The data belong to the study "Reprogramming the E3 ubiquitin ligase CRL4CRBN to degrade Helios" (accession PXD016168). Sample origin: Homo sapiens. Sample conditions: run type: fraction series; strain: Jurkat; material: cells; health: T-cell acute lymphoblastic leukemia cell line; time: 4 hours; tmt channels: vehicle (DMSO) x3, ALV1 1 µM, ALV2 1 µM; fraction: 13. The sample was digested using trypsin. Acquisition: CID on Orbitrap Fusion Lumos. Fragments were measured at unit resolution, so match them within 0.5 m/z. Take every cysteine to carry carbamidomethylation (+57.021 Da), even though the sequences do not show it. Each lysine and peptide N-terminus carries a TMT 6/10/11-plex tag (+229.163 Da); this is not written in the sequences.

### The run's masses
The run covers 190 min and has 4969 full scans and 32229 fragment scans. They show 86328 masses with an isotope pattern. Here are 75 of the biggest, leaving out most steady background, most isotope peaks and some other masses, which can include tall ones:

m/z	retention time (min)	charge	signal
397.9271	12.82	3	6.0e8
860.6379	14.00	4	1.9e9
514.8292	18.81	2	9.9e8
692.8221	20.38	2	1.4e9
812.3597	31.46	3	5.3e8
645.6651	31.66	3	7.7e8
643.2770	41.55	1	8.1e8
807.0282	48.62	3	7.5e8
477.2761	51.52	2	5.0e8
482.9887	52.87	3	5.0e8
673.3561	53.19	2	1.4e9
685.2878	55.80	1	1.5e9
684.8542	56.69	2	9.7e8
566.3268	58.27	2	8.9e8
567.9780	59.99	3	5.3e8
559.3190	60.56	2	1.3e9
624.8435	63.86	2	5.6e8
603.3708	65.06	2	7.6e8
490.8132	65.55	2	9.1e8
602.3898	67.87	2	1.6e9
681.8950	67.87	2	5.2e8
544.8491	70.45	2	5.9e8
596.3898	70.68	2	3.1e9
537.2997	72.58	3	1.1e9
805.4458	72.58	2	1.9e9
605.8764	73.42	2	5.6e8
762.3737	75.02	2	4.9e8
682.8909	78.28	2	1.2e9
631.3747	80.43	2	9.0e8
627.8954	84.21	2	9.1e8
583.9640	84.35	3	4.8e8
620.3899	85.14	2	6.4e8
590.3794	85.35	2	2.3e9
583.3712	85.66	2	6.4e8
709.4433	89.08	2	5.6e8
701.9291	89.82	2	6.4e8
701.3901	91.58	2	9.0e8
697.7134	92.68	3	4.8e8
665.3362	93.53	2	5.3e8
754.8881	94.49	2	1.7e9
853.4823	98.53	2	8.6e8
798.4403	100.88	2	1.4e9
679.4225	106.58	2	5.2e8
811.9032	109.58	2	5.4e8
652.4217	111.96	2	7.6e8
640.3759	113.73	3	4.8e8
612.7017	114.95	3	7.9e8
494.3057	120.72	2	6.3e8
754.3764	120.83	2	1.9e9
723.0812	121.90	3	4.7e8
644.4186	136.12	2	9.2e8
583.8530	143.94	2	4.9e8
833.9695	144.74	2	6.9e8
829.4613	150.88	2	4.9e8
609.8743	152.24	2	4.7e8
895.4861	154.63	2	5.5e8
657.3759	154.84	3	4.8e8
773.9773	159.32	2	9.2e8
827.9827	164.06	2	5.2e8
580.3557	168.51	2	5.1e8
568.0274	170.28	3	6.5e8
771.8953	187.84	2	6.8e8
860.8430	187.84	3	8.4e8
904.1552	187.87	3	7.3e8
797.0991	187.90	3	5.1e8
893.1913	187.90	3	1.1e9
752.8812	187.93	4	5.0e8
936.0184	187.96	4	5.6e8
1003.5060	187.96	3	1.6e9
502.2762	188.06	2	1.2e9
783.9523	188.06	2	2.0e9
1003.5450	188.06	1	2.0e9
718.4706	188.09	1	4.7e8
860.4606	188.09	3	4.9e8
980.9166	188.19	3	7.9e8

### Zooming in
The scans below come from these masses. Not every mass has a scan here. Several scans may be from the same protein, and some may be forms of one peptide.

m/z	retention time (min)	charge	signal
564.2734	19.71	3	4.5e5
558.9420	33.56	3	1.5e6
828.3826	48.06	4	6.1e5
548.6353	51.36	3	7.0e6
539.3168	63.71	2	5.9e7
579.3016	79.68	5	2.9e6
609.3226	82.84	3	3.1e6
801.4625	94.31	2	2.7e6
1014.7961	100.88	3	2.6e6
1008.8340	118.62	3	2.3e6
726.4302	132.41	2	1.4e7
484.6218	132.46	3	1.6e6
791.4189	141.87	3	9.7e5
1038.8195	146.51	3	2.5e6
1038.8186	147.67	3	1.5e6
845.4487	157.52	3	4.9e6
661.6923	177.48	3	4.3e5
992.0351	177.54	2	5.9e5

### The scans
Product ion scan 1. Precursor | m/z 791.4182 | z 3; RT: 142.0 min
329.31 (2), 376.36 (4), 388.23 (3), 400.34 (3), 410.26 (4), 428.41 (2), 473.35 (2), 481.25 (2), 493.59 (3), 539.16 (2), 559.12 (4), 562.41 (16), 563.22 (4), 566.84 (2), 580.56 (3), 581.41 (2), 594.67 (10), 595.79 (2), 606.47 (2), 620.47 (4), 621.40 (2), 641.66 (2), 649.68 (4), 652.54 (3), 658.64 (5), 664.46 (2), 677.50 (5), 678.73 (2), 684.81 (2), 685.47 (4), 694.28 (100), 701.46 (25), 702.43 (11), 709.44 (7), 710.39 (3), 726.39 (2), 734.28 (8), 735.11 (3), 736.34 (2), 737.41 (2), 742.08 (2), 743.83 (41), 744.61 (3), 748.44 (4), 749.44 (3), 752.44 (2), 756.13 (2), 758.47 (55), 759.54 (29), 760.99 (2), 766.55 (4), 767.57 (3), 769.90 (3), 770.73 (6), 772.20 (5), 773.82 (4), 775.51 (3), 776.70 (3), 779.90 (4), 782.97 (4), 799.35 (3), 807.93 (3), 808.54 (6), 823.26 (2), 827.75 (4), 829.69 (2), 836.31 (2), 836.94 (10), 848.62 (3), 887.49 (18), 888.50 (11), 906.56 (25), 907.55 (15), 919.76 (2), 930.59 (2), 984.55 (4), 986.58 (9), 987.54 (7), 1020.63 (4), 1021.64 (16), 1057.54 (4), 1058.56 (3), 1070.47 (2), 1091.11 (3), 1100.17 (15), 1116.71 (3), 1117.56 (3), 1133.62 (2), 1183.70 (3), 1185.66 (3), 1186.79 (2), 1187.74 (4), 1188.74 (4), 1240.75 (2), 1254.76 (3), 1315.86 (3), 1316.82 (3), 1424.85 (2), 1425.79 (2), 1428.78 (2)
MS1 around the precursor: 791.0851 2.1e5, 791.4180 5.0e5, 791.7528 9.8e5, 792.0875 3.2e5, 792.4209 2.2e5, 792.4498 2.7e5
Peaks accounted for:
m/z 694.28: b12(2+)
m/z 758.47: y7
m/z 743.83: b13(2+)
m/z 759.54: y7 M+1
m/z 701.46: y6
m/z 906.56: b7
m/z 887.49: y8
m/z 907.55: b7 M+1
m/z 702.43: y6 M+1
m/z 888.50: y8 M+1
m/z 594.67: b10(2+)
m/z 836.94: b15(2+)
m/z 986.58: y9
m/z 734.28: y14(2+)
m/z 1187.74: b10
m/z 748.44: b5
m/z 1188.74: b10 M+1
m/z 1057.54: y10
m/z 620.47: b4
m/z 1116.71: b9
m/z 1058.56: y10 M+1
m/z 388.23: y3
m/z 1315.86: b11
m/z 1185.66: y11
m/z 1186.79: y11 M+1
m/z 473.35: b3
m/z 621.40: b4 M+1
Assignment: ATAFQGTPLAQAVEGPSENVR
Match confidence: 99%
Source protein: Cytochrome b-c1 complex subunit 1, mitochondrial (UQCRC1, P31930)

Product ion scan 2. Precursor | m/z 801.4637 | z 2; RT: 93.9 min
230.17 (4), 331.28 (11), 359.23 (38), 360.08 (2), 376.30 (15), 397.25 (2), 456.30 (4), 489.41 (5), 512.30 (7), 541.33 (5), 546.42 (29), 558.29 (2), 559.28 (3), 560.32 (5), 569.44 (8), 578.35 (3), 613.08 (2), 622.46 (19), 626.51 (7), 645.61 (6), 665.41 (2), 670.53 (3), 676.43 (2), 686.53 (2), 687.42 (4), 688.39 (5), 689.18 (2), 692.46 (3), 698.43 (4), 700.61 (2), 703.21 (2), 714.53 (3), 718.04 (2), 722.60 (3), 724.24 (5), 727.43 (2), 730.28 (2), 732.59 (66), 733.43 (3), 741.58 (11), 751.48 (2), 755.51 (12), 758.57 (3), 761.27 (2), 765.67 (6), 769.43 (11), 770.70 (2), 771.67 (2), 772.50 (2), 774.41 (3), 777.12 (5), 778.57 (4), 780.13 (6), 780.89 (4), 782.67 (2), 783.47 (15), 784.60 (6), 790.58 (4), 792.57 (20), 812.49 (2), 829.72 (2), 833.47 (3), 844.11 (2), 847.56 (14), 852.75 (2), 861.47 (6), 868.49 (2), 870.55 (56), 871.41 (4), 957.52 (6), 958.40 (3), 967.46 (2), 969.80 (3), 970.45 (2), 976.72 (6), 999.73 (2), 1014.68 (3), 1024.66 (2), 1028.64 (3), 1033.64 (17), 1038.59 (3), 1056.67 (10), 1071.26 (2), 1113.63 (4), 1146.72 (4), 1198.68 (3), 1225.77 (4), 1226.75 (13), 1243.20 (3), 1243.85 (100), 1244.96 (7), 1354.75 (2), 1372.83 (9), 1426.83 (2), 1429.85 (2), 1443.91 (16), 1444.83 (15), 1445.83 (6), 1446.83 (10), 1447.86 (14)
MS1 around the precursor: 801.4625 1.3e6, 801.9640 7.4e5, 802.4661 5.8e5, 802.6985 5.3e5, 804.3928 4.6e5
Peaks accounted for:
m/z 1243.85: y10
m/z 732.59: y5
m/z 870.55: b6
m/z 359.23: b1
m/z 546.42: y3
m/z 792.57: prec-18(2+)
m/z 622.46: y10(2+)
m/z 1033.64: y8
m/z 376.30: y1
m/z 847.56: y6
m/z 1226.75: b10
m/z 755.51: b5
m/z 331.28: a1
m/z 1056.67: b8
m/z 569.44: b3
m/z 626.51: b4
m/z 1244.96: y10 M+1
m/z 645.61: y4
m/z 957.52: b7
m/z 976.72: y7
m/z 489.41: y2
m/z 1225.77: y10-18
m/z 1113.63: b9
m/z 456.30: b2
m/z 1146.72: y9
m/z 871.41: b6 M+1
m/z 714.53: y5-18
m/z 1028.64: a8
m/z 733.43: y5 M+1
m/z 1038.59: b8-18
m/z 958.40: b7 M+1
m/z 360.08: b1 M+1
Assignment: EPLGEDSVGLK
Match confidence: 99%
Source protein: Neurogenic locus notch homolog protein 1 (NOTCH1, P46531)

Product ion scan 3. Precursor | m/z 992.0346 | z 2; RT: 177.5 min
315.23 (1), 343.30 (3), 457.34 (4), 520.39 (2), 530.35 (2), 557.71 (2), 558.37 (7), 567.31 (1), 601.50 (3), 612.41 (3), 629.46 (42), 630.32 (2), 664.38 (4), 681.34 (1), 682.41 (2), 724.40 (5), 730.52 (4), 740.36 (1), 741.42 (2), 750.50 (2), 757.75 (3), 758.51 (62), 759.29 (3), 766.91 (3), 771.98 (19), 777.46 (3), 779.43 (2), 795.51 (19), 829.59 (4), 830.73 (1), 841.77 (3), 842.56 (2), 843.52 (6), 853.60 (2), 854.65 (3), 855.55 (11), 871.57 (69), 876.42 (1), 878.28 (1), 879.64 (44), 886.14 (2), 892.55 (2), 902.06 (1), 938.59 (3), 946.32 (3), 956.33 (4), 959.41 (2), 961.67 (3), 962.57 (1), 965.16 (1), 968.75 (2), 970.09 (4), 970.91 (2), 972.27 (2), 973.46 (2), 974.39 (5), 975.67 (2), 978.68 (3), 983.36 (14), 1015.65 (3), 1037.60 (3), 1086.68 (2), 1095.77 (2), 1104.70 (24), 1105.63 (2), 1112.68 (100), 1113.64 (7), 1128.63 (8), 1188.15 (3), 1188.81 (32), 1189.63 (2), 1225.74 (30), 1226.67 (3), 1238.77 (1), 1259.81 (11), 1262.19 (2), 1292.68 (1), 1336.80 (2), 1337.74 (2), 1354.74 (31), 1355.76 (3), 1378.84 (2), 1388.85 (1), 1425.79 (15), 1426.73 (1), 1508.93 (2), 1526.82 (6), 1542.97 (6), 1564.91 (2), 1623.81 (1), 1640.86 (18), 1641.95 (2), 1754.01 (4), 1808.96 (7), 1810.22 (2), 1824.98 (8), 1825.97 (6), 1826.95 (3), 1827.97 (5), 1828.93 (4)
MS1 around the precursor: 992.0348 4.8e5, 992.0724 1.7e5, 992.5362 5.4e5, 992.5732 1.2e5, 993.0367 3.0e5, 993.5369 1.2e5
Peaks accounted for:
m/z 1112.68: y9
m/z 871.57: b6
m/z 758.51: y6 or b5
m/z 629.46: y5 or b4
m/z 1354.74: y11
m/z 1225.74: y10 or b9
m/z 1640.86: y14
m/z 1425.79: y12
m/z 983.36: prec-18(2+)
m/z 855.55: y7
m/z 1128.63: b8
m/z 558.37: b3
m/z 1808.96: b14
m/z 1113.64: y9 M+1
m/z 1526.82: y13
m/z 843.52: a6
m/z 730.52: a5
m/z 457.34: b2
m/z 1355.76: y11 M+1
m/z 343.30: b1
m/z 1015.65: y8
m/z 601.50: a4
m/z 854.65: b6-17
m/z 968.75: b7
m/z 1641.95: y14 M+1
m/z 1564.91: b12
m/z 1426.73: y12 M+1
Assignment: LNTAEIPCPEPIMLR
Match confidence: 99%
Source protein: Serine/threonine-protein kinase RIO1 (RIOK1, Q9BRS2)

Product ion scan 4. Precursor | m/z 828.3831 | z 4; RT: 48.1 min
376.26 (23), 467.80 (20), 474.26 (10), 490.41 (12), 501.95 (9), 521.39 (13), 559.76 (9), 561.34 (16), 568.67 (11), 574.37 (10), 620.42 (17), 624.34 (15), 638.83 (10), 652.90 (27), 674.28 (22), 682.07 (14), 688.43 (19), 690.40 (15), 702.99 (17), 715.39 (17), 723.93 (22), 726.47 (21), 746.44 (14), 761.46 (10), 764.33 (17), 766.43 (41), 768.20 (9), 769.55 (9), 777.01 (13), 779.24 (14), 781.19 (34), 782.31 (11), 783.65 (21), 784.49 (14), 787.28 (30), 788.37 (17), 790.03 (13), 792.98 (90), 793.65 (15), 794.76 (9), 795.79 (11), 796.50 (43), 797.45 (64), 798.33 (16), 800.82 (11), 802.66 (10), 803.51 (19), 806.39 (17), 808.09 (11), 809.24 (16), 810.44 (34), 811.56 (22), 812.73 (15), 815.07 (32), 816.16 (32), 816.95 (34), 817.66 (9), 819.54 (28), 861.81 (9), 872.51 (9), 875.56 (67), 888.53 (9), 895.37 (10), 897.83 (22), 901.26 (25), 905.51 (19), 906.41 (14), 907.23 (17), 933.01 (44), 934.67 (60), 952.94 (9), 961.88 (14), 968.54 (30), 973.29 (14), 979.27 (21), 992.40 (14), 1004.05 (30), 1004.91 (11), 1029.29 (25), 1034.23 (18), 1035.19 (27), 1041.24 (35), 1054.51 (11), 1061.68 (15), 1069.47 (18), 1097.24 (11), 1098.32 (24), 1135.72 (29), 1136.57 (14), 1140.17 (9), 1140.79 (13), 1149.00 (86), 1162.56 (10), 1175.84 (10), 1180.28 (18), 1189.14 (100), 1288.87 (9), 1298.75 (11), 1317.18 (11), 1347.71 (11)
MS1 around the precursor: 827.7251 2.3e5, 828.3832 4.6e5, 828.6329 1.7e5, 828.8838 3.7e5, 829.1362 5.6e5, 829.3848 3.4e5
Peaks accounted for:
m/z 1189.14: y21(2+)
m/z 875.56: y14(2+)
m/z 797.45: b5
m/z 933.01: y15(2+)
m/z 781.19: b13(2+)
m/z 968.54: y16(2+)
m/z 1004.05: y17(2+)
m/z 652.90: b10(2+)
m/z 376.26: y1
m/z 723.93: b12(2+)
m/z 726.47: b4
m/z 467.80: b6(2+)
m/z 905.51: y6
m/z 688.43: b11(2+)
m/z 620.42: y3
m/z 806.39: y5
m/z 798.33: b5 M+1
m/z 1061.68: y18(2+)
m/z 1140.79: y20(2+)
m/z 1097.24: y19(2+)
m/z 474.26: b2-18 or y2-17
m/z 1288.87: b23(2+)
Assignment: DFYAAHPSADAAN[Deamidated]GSNEDRGEVADEDK
Match confidence: 85%
Other contenders: DFYAAHPSADAANGSN[Deamidated]EDRGEVADEDK (10%)
Source protein: Polycomb complex protein BMI-1 (BMI1, P35226)

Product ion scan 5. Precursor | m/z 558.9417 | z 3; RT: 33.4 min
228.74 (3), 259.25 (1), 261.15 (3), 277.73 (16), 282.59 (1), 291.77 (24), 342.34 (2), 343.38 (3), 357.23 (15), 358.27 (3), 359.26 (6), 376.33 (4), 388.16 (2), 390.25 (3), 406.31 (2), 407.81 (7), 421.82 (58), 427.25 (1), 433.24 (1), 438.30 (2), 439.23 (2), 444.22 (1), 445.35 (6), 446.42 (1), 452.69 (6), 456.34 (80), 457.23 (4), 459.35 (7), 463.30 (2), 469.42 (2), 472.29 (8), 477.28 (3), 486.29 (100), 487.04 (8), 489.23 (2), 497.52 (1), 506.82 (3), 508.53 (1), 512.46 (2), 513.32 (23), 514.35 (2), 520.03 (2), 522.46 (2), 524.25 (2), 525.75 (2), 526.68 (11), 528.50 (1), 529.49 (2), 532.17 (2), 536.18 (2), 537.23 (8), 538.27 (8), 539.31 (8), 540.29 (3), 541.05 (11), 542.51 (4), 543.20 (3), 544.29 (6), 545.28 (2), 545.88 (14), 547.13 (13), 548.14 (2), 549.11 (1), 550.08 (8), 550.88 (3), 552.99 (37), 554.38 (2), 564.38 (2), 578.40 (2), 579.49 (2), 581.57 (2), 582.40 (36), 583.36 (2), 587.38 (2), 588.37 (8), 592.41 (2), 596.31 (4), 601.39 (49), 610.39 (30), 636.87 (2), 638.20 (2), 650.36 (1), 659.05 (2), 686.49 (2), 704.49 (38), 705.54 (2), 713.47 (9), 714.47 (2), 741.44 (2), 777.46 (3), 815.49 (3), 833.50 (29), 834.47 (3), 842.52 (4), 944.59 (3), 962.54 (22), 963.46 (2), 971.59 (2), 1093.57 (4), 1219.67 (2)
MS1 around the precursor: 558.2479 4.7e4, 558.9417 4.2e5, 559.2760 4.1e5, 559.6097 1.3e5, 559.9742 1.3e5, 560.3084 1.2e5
Peaks accounted for:
m/z 486.29: b6(2+)
m/z 456.34: y4
m/z 421.82: b5(2+)
m/z 601.39: b8-18(2+)
m/z 704.49: y6
m/z 552.99: prec-18(3+)
m/z 582.40: b3
m/z 610.39: b8(2+)
m/z 833.50: y7
m/z 291.77: b3(2+)
m/z 962.54: y8
m/z 357.23: b4(2+)
m/z 713.47: b4
m/z 359.26: y3
m/z 445.35: b2
m/z 457.23: y4 M+1
m/z 1093.57: y9
m/z 842.52: b5
m/z 228.74: y4(2+)
m/z 834.47: y7 M+1
m/z 815.49: y7-18
m/z 564.38: b3-18
m/z 1219.67: b8
m/z 583.36: b3 M+1
m/z 963.46: y8 M+1
m/z 971.59: b6
m/z 714.47: b4 M+1
m/z 705.54: y6 M+1
m/z 446.42: b2 M+1
Assignment: QSHMEEFTPPSR
Match confidence: 99%
Source protein: Pre-mRNA cleavage complex 2 protein Pcf11 (PCF11, O94913)

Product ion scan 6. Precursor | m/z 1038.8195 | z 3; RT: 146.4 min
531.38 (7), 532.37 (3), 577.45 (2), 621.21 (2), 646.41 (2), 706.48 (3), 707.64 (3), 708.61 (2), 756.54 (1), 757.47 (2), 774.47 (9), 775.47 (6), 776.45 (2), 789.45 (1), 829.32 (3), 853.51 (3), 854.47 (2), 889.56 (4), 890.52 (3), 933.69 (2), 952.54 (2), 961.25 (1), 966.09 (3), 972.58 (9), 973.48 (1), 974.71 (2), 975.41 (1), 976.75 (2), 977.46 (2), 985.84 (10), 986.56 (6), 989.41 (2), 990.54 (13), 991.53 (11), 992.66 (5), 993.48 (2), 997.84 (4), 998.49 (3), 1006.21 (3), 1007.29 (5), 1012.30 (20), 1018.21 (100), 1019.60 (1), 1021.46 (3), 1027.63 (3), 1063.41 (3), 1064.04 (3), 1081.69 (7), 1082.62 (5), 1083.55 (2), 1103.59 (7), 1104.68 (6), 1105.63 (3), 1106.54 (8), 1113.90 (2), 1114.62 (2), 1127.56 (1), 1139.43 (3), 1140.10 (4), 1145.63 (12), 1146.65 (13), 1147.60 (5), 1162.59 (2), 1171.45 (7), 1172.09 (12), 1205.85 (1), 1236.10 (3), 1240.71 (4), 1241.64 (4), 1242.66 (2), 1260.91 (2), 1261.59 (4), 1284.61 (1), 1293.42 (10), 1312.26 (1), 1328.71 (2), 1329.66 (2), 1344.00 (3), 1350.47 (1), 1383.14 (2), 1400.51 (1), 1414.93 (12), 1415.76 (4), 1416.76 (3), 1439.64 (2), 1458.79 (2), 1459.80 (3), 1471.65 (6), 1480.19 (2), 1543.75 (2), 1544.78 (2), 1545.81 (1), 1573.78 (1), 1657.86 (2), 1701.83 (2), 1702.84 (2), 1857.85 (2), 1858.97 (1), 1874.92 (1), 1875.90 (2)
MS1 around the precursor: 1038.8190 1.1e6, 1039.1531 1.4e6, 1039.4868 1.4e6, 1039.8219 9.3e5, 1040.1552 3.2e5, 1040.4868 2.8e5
Peaks accounted for:
m/z 990.54: y8
m/z 1145.63: b7
m/z 985.84: y17(2+)
m/z 972.58: y8-18
m/z 774.47: y6
m/z 1103.59: y9
m/z 531.38: y4
m/z 775.47: y6 M+1
m/z 889.56: y7
m/z 1240.71: y10
m/z 706.48: b4
m/z 890.52: y7 M+1
m/z 532.37: y4 M+1
m/z 853.51: b5
m/z 1544.78: y13 M+1
m/z 1543.75: y13
m/z 854.47: b5 M+1
m/z 1875.90: b14 M+1
m/z 973.48: y8-18 M+1
m/z 1874.92: b14
Assignment: SIFEM[Oxidation]YEPSELESSHLTDQDNEIR
Match confidence: 99%
Source protein: Transcription elongation factor SPT6 (SUPT6H, Q7KZ85)

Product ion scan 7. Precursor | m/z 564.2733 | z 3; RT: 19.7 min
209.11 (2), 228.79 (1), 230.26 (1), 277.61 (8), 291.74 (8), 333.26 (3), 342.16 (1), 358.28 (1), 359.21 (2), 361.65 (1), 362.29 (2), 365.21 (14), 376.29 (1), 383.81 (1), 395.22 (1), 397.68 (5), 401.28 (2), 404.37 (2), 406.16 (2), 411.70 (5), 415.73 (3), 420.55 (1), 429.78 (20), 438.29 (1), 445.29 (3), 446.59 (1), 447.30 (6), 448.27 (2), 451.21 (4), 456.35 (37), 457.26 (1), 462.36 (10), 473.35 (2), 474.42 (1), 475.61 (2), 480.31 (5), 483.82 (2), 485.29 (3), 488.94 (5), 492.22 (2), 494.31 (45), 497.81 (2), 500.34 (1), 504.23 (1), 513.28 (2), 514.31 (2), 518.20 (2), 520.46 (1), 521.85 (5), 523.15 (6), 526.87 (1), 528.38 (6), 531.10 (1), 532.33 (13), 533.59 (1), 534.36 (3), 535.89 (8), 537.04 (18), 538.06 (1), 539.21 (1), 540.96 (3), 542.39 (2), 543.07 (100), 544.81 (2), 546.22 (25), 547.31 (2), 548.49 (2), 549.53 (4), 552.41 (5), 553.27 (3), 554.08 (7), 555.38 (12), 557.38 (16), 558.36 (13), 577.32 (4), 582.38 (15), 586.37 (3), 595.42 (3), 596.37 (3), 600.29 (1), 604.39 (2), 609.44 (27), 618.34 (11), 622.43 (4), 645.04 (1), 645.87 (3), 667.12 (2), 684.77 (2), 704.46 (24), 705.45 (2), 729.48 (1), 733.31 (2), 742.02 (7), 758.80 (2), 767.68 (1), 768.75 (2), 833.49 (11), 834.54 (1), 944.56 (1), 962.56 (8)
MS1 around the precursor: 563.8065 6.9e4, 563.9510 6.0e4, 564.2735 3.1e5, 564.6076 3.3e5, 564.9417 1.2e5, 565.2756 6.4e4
Compared with scan 5, the neutral mass is about 15.99 Da heavier. Recurring here: scan 5's b2, b3, b3(2+), y3, y4, y6, y7 and y8. Moved by the same mass, divided by the ion's charge: scan 5's b4(2+) to 365.21, b5(2+) to 429.78, b6(2+) to 494.31, b8(2+) to 618.34.
Peaks accounted for:
m/z 494.31: b6(2+)
m/z 456.35: y4
m/z 609.44: b8-18(2+)
m/z 546.22: y9-18(2+)
m/z 704.46: y6
m/z 429.78: b5(2+)
m/z 557.38: y5
m/z 582.38: b3
m/z 365.21: b4(2+)
m/z 555.38: y9(2+)
m/z 833.49: y7
m/z 618.34: b8(2+)
m/z 291.74: b3(2+)
m/z 962.56: y8
m/z 445.29: b2
m/z 705.45: y6 M+1
m/z 359.21: y3
m/z 834.54: y7 M+1
m/z 457.26: y4 M+1
Assignment: QSHM[Oxidation]EEFTPPSR
Match confidence: 99%
Source protein: Pre-mRNA cleavage complex 2 protein Pcf11 (PCF11, O94913)

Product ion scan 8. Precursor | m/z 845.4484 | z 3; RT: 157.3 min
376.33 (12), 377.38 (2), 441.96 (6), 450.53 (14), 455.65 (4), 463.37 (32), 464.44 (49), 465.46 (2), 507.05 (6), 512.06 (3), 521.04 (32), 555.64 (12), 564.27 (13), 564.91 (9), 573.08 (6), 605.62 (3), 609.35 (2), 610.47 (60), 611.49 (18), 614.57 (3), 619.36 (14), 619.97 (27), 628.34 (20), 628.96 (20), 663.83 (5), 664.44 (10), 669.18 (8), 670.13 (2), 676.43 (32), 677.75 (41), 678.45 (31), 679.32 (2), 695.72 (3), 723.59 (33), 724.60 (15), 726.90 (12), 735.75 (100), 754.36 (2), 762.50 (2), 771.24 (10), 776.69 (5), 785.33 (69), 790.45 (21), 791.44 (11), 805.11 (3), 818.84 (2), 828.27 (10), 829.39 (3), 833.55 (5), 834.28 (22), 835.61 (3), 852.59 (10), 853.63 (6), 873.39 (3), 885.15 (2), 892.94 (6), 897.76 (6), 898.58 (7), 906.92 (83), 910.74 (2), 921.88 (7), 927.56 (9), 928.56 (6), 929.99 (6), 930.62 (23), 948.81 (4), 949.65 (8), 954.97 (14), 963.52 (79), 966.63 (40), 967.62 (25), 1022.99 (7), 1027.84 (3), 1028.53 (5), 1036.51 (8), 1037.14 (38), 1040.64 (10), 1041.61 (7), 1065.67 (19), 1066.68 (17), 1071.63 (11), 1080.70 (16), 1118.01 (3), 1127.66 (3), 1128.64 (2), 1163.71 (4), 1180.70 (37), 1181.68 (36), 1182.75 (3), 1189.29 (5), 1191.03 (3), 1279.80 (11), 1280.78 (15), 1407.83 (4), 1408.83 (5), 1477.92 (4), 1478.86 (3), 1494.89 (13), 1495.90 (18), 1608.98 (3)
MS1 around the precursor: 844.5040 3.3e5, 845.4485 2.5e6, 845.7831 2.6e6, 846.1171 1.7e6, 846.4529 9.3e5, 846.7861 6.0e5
Peaks accounted for:
m/z 735.75: b11(2+)
m/z 906.92: b14(2+)
m/z 785.33: b12(2+)
m/z 610.47: y3
m/z 464.44: b2 or b6(2+)
m/z 677.75: b10(2+)
m/z 966.63: y6
m/z 1180.70: y8
m/z 723.59: y4
m/z 463.37: y2
m/z 676.43: b4
m/z 521.04: b7(2+)
m/z 967.62: y6 M+1
m/z 790.45: b5
m/z 628.34: b9(2+)
m/z 1065.67: y7
m/z 611.49: y3 M+1
m/z 724.60: y4 M+1
m/z 619.36: b9-18(2+)
m/z 1494.89: y11
m/z 564.27: b8(2+)
m/z 376.33: y1
m/z 1279.80: y9
m/z 791.44: b5 M+1
m/z 1040.64: b7
m/z 852.59: y5
m/z 927.56: b6
m/z 1036.51: b16(2+) or y16(2+)
m/z 949.65: y6-17
m/z 1041.61: b7 M+1
m/z 928.56: b6 M+1
m/z 929.99: y14(2+)
m/z 853.63: y5 M+1
m/z 1407.83: y10
m/z 1163.71: y8-17
m/z 1127.66: b8
m/z 835.61: y5-17
m/z 762.50: a5
m/z 377.38: y1 M+1
Assignment: AYPDNHLSQVDVNELFSK
Match confidence: 99%
Source protein: Pre-mRNA cleavage complex 2 protein Pcf11 (PCF11, O94913)

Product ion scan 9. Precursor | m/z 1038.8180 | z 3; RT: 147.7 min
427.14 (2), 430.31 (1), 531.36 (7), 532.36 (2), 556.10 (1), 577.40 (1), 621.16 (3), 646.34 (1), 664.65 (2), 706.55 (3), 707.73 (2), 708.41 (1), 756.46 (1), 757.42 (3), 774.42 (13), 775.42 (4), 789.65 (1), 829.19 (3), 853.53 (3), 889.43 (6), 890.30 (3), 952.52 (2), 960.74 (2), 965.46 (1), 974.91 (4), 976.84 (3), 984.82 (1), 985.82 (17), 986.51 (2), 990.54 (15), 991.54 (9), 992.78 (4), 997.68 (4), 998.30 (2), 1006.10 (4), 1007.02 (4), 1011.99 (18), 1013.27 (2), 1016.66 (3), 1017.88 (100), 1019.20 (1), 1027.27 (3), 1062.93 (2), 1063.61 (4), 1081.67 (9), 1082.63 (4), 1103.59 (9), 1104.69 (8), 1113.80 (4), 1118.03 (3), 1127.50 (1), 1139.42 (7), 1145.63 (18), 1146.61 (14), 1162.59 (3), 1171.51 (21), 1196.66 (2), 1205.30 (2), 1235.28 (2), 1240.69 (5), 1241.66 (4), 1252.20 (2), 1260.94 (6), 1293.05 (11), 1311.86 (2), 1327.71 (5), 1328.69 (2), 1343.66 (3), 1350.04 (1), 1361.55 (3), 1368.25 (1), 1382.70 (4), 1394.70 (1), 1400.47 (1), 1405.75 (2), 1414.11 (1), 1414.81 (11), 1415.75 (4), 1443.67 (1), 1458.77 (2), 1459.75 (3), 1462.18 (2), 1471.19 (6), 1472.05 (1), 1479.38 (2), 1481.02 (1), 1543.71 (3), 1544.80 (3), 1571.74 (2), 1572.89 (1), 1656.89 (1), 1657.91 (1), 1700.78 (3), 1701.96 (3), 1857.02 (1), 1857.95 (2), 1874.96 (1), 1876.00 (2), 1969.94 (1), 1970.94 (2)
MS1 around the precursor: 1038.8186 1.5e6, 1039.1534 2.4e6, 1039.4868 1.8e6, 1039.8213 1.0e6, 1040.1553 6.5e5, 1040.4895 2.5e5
Same precursor as scan 6. The peaks in common include that scan's y4, y6, y7, y8, y9, y10, y13 and y17(2+).
Peaks accounted for:
m/z 1171.51: b18(2+)
m/z 1145.63: b7
m/z 985.82: y17(2+)
m/z 990.54: y8
m/z 1146.61: b7 M+1
m/z 774.42: y6
m/z 1414.81: y12
m/z 1293.05: b20(2+)
m/z 1103.59: y9
m/z 991.54: y8 M+1
m/z 531.36: y4
m/z 889.43: y7
m/z 1240.69: y10
m/z 1327.71: y11
m/z 775.42: y6 M+1
m/z 1113.80: b17(2+)
m/z 1415.75: y12 M+1
m/z 997.68: b15-18(2+)
m/z 1241.66: y10 M+1
m/z 853.53: b5
m/z 1544.80: y13 M+1
m/z 890.30: y7 M+1
m/z 1701.96: b12 M+1
m/z 1016.66: b6
m/z 706.55: b4
m/z 1543.71: y13
m/z 829.19: y14(2+)
m/z 1700.78: b12
m/z 757.42: y6-17
m/z 1458.77: b10
m/z 1235.28: b19(2+)
m/z 532.36: y4 M+1
m/z 1970.94: y17 M+1
m/z 1876.00: b14 M+1
m/z 1328.69: y11 M+1
m/z 1874.96: b14
m/z 1969.94: y17
m/z 1656.89: y14
m/z 1657.91: y14 M+1
Assignment: SIFEM[Oxidation]YEPSELESSHLTDQDNEIR
Match confidence: 99%
Source protein: Transcription elongation factor SPT6 (SUPT6H, Q7KZ85)

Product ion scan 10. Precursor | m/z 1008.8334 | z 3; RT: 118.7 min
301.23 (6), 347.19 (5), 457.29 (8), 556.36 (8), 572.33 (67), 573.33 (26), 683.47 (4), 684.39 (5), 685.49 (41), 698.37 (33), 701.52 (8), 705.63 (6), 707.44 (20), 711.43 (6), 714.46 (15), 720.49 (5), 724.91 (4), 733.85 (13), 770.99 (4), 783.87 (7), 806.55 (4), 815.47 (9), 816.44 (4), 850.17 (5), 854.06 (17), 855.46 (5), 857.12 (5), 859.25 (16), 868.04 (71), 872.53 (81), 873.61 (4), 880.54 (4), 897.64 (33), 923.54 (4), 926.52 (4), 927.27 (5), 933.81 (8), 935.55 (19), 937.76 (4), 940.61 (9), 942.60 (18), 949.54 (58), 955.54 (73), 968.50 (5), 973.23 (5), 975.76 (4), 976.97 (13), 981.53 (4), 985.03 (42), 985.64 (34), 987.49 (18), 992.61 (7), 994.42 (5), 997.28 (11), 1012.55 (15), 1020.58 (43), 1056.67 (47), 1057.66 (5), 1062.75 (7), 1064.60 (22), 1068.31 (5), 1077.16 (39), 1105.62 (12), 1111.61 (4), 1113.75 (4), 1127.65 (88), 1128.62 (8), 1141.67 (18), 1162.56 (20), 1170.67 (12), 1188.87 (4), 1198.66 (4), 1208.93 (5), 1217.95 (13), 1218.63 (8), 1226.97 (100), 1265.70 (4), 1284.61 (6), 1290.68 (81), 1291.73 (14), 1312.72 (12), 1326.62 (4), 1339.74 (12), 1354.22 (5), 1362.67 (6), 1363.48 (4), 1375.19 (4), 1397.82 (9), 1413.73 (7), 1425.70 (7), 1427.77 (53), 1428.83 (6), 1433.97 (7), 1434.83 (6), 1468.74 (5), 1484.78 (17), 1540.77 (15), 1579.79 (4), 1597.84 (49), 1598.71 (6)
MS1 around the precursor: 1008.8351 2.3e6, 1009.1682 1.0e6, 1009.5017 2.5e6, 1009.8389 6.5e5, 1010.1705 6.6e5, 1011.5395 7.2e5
Peaks accounted for:
m/z 1226.97: b22(2+) or y23(2+)
m/z 1127.65: y11
m/z 872.53: y8
m/z 1290.68: y12
m/z 868.04: b15(2+)
m/z 572.33: b4
m/z 949.54: b16(2+)
m/z 1427.77: y13
m/z 1597.84: b14
m/z 1056.67: y10
m/z 1020.58: b18(2+)
m/z 985.03: b17(2+)
m/z 685.49: b5
m/z 1077.16: b19(2+)
m/z 985.64: y9
m/z 897.64: b7
m/z 573.33: y5
m/z 1064.60: y20(2+)
m/z 1162.56: b21(2+)
m/z 707.44: b12(2+)
m/z 1141.67: b9
m/z 942.60: y18(2+)
m/z 1484.78: b13
m/z 859.25: b15-18(2+)
m/z 1540.77: y14
m/z 714.46: y13(2+)
m/z 1012.55: b8
m/z 1291.73: y12 M+1
m/z 733.85: b13-18(2+)
m/z 1170.67: y22(2+) or a10
m/z 1312.72: b11
m/z 1105.62: b20(2+)
m/z 1339.74: b24(2+)
m/z 815.47: y7
m/z 940.61: b16-18(2+)
m/z 1128.62: y11 M+1
m/z 701.52: y6
m/z 457.29: b3
m/z 556.36: y5-17
m/z 1425.70: b26(2+)
m/z 1413.73: b12
m/z 1362.67: y26(2+)
m/z 301.23: b1
m/z 1598.71: b14 M+1
m/z 1428.83: y13 M+1
m/z 968.50: y9-17
m/z 855.46: y8-17
m/z 684.39: y6-17
m/z 1057.66: y10 M+1
m/z 347.19: y3
m/z 1198.66: b10
m/z 1375.19: b25(2+)
m/z 770.99: y14(2+)
m/z 806.55: y15(2+)
m/z 873.61: y8 M+1
m/z 816.44: y7 M+1
m/z 683.47: y6-18
Assignment: AGVDLPDDEGNTALHYAALGNQPEATR
Match confidence: 99%
Source protein: E3 ubiquitin-protein ligase MIB2 (MIB2, Q96AX9)

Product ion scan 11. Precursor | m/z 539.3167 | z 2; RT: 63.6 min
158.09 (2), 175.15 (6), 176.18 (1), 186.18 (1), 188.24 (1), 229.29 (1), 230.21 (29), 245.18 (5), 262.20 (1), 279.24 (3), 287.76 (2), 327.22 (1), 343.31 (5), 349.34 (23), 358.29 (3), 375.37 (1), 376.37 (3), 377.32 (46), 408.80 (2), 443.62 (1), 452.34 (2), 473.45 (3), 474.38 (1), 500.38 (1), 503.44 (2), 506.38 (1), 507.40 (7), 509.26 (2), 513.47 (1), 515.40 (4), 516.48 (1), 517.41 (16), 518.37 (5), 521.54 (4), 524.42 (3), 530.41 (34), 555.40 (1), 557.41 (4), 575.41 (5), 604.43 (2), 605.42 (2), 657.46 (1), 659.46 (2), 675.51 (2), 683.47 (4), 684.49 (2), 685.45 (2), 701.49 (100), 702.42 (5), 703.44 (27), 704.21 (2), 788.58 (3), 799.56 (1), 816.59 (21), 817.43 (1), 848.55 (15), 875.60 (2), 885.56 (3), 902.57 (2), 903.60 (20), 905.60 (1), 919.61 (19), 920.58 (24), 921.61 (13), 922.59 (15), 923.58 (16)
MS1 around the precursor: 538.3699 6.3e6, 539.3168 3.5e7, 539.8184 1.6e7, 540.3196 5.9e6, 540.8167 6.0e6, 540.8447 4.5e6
Peaks accounted for:
m/z 701.49: y6
m/z 377.32: b1
m/z 530.41: prec-18(2+)
m/z 703.44: b4
m/z 349.34: a1
m/z 816.59: b5
m/z 903.60: b6
m/z 175.15: y1
m/z 575.41: b3
m/z 245.18: y2-17
m/z 702.42: y6 M+1
m/z 557.41: b3-18
m/z 683.47: y6-18
m/z 358.29: y3-17
m/z 885.56: b6-18
m/z 788.58: a5
m/z 875.60: a6
m/z 817.43: b5 M+1
Assignment: FPTQLSR
Match confidence: 99%
Source protein: WD40 repeat-containing protein SMU1 (SMU1, Q2TAY7)

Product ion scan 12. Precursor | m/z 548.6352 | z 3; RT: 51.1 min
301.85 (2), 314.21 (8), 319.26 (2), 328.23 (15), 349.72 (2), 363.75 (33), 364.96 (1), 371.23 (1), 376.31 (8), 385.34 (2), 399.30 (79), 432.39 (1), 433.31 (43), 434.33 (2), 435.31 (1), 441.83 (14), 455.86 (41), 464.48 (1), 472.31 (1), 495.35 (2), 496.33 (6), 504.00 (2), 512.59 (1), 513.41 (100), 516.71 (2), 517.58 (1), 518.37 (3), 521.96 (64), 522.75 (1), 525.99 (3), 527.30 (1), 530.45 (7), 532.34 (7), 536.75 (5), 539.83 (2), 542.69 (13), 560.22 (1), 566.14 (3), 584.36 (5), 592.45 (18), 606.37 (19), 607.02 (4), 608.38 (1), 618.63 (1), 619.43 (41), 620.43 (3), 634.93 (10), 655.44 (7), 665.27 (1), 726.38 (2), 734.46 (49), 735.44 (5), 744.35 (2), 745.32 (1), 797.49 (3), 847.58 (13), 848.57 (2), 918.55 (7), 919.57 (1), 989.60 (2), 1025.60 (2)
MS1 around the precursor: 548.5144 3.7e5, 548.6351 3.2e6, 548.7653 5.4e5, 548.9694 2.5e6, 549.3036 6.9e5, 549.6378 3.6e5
Peaks accounted for:
m/z 513.41: b8(2+)
m/z 399.30: b6(2+)
m/z 734.46: y4
m/z 433.31: y2
m/z 619.43: y3
m/z 455.86: b7(2+)
m/z 363.75: b5(2+)
m/z 606.37: b9(2+)
m/z 328.23: b4(2+)
m/z 847.58: y5
m/z 542.69: prec-18(3+)
m/z 634.93: b10(2+)
m/z 376.31: y1
m/z 918.55: y6
m/z 735.44: y4 M+1
m/z 620.43: y3 M+1
m/z 518.37: b3
m/z 797.49: b6
m/z 989.60: y7
m/z 434.33: y2 M+1
m/z 495.35: y7(2+)
m/z 848.57: y5 M+1
m/z 726.38: b5
m/z 1025.60: b8
m/z 919.57: y6 M+1
Assignment: SNSHAAIDWGK
Match confidence: 99%
Source protein: Transcription elongation factor SPT6 (SUPT6H, Q7KZ85)

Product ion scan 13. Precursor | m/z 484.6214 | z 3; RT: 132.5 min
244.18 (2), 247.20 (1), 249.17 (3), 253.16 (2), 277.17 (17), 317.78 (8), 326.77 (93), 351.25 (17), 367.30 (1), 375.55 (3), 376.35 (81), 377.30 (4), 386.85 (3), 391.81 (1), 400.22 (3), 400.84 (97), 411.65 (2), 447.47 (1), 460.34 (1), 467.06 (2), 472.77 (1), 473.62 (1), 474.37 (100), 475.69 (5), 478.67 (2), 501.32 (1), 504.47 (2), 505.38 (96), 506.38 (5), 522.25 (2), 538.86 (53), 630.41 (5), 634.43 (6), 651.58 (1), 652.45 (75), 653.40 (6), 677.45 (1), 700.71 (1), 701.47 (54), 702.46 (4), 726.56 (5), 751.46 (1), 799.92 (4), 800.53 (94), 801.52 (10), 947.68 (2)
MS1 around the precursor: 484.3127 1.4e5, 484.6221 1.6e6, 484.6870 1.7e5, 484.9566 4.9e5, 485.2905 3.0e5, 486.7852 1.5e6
Peaks accounted for:
m/z 474.37: b7(2+)
m/z 400.84: b6(2+)
m/z 505.38: y2
m/z 800.53: b6
m/z 326.77: y3(2+)
m/z 376.35: y1
m/z 652.45: y3
m/z 701.47: b5
m/z 538.86: b8(2+)
m/z 351.25: b5(2+)
m/z 801.52: b6 M+1
m/z 653.40: y3 M+1
m/z 634.43: y3-18
m/z 506.38: y2 M+1
m/z 630.41: b4
m/z 702.46: b5 M+1
m/z 377.30: y1 M+1
m/z 947.68: b7
Assignment: LSAEAVFEK
Match confidence: 99%
Source protein: Exopolyphosphatase PRUNE1 (PRUNE1, Q86TP1)

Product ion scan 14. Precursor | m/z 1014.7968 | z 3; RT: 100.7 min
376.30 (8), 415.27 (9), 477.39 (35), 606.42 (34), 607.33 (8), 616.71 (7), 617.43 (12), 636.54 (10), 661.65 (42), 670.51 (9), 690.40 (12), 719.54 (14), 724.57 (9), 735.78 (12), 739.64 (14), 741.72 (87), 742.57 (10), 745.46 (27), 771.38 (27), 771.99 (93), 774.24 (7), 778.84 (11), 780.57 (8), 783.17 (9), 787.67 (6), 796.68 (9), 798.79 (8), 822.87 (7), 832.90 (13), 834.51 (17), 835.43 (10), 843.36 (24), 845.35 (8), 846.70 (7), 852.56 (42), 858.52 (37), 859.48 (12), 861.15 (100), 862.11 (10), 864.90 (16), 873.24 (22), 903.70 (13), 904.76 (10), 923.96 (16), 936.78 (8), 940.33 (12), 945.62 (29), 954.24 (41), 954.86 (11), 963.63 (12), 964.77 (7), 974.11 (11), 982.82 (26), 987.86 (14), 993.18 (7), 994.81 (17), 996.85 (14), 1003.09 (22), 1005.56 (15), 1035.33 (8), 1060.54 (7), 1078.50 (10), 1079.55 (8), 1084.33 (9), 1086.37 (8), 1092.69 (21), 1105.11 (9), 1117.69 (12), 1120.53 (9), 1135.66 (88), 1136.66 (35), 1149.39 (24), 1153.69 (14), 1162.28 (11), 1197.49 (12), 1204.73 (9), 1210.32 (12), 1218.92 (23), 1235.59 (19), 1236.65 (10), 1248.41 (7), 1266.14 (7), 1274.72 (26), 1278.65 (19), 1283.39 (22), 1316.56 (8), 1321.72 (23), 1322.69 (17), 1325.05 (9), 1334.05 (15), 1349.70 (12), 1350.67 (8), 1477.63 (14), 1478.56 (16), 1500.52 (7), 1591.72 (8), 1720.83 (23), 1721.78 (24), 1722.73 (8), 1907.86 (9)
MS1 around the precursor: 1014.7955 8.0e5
Peaks accounted for:
m/z 861.15: b14(2+)
m/z 1135.66: y8
m/z 852.56: b14-18(2+)
m/z 661.65: y9(2+)
m/z 954.24: b15(2+)
m/z 858.52: b7
m/z 1136.66: y8 M+1
m/z 477.39: y2
m/z 606.42: y3
m/z 945.62: b15-18(2+) or y6-18
m/z 745.46: b6
m/z 1274.72: b21-18(2+)
m/z 1321.72: y9
m/z 1235.59: b10
m/z 1322.69: y9 M+1
m/z 834.51: y5
m/z 1478.56: b12
m/z 1005.56: b8
m/z 1334.05: b22(2+)
m/z 1153.69: b19-18(2+)
m/z 719.54: y4
m/z 617.43: b4
m/z 859.48: b7 M+1
m/z 963.63: y6
m/z 974.11: b16-18(2+)
m/z 835.43: y5 M+1
m/z 1236.65: b10 M+1
m/z 1078.50: y7
m/z 783.17: y11(2+)
m/z 1204.73: y19-18(2+)
m/z 1105.11: b18(2+)
m/z 1907.86: b15
m/z 1120.53: b9
m/z 415.27: b2
m/z 376.30: y1
m/z 1079.55: y7 M+1
m/z 607.33: y3 M+1
m/z 964.77: y6 M+1
m/z 1060.54: y7-18
Assignment: NASDGALM[Oxidation]DDN[Deamidated]QNEWGDEDLETK
Match confidence: 40%
Other contenders: NASDGALM[Oxidation]DDNQNEWGDEDLETK selected as M+1 (30%); NASDGALM[Oxidation]DDNQN[Deamidated]EWGDEDLETK (10%); NASDGALM[Oxidation]DDNQ[Deamidated]NEWGDEDLETK (5%)
Source protein: Neurogenic locus notch homolog protein 1 (NOTCH1, P46531)

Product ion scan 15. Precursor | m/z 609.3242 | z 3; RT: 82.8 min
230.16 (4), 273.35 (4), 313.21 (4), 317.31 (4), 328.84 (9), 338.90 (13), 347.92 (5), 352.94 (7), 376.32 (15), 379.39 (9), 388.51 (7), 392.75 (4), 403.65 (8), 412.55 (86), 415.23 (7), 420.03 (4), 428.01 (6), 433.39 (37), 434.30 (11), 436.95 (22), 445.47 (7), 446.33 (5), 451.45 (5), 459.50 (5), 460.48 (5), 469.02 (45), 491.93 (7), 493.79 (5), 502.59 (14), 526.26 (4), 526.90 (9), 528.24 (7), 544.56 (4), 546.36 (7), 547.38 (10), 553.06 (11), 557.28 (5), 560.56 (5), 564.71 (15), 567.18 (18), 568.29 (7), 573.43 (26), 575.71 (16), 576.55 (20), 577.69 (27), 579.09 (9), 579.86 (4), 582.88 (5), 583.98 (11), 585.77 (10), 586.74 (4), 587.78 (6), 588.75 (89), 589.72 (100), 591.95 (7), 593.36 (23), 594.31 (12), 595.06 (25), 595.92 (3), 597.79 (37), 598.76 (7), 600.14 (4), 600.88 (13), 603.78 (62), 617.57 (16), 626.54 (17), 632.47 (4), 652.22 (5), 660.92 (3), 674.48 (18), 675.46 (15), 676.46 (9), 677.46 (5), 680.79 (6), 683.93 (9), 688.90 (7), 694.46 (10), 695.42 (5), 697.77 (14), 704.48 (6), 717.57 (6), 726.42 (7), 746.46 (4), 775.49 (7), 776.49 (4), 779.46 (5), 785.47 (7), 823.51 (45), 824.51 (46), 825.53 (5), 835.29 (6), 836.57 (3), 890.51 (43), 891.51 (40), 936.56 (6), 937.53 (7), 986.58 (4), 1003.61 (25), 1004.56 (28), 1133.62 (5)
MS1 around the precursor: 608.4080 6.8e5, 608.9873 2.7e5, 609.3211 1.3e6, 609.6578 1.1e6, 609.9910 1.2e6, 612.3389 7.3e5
Peaks accounted for: nothing assigned
Assignment: none found

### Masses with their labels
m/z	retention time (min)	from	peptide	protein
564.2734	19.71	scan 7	QSHM[Oxidation]EEFTPPSR	PCF11
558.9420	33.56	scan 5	QSHMEEFTPPSR	PCF11
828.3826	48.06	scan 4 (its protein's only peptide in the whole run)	DFYAAHPSADAAN[Deamidated]GSNEDRGEVADEDK (site uncertain)	BMI1 (rests on one peptide)
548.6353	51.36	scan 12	SNSHAAIDWGK	SUPT6H
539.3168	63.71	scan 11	FPTQLSR	SMU1
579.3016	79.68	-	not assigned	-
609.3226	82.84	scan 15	not assigned	-
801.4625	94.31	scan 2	EPLGEDSVGLK	NOTCH1
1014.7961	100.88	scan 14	NASDGALM[Oxidation]DDN[Deamidated]QNEWGDEDLETK (uncertain)	NOTCH1
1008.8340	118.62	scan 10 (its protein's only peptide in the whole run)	AGVDLPDDEGNTALHYAALGNQPEATR	MIB2 (rests on one peptide)
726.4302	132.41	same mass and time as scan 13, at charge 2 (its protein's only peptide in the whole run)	LSAEAVFEK	PRUNE1 (rests on one peptide)
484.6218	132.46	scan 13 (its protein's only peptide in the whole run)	LSAEAVFEK	PRUNE1 (rests on one peptide)
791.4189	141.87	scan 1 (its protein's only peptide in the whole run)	ATAFQGTPLAQAVEGPSENVR	UQCRC1 (rests on one peptide)
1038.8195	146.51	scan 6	SIFEM[Oxidation]YEPSELESSHLTDQDNEIR	SUPT6H
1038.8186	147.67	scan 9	SIFEM[Oxidation]YEPSELESSHLTDQDNEIR	SUPT6H
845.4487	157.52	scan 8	AYPDNHLSQVDVNELFSK	PCF11
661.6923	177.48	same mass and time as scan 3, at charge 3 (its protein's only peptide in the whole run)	LNTAEIPCPEPIMLR	RIOK1 (rests on one peptide)
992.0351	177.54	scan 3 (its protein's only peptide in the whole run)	LNTAEIPCPEPIMLR	RIOK1 (rests on one peptide)

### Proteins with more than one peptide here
- Scans 2 and 14: 2 peptides of Neurogenic locus notch homolog protein 1 (NOTCH1, P46531). These scans cover residues 1785-1795 and 1799-1821 of its 2555 residues.
- Scans 5, 7 and 8: 2 peptides of Pre-mRNA cleavage complex 2 protein Pcf11 (PCF11, O94913). These scans cover residues 528-539 and 1258-1275 of its 1555 residues.
- Scans 6, 9 and 12: 2 peptides of Transcription elongation factor SPT6 (SUPT6H, Q7KZ85). These scans cover residues 267-290 and 1666-1676 of its 1726 residues.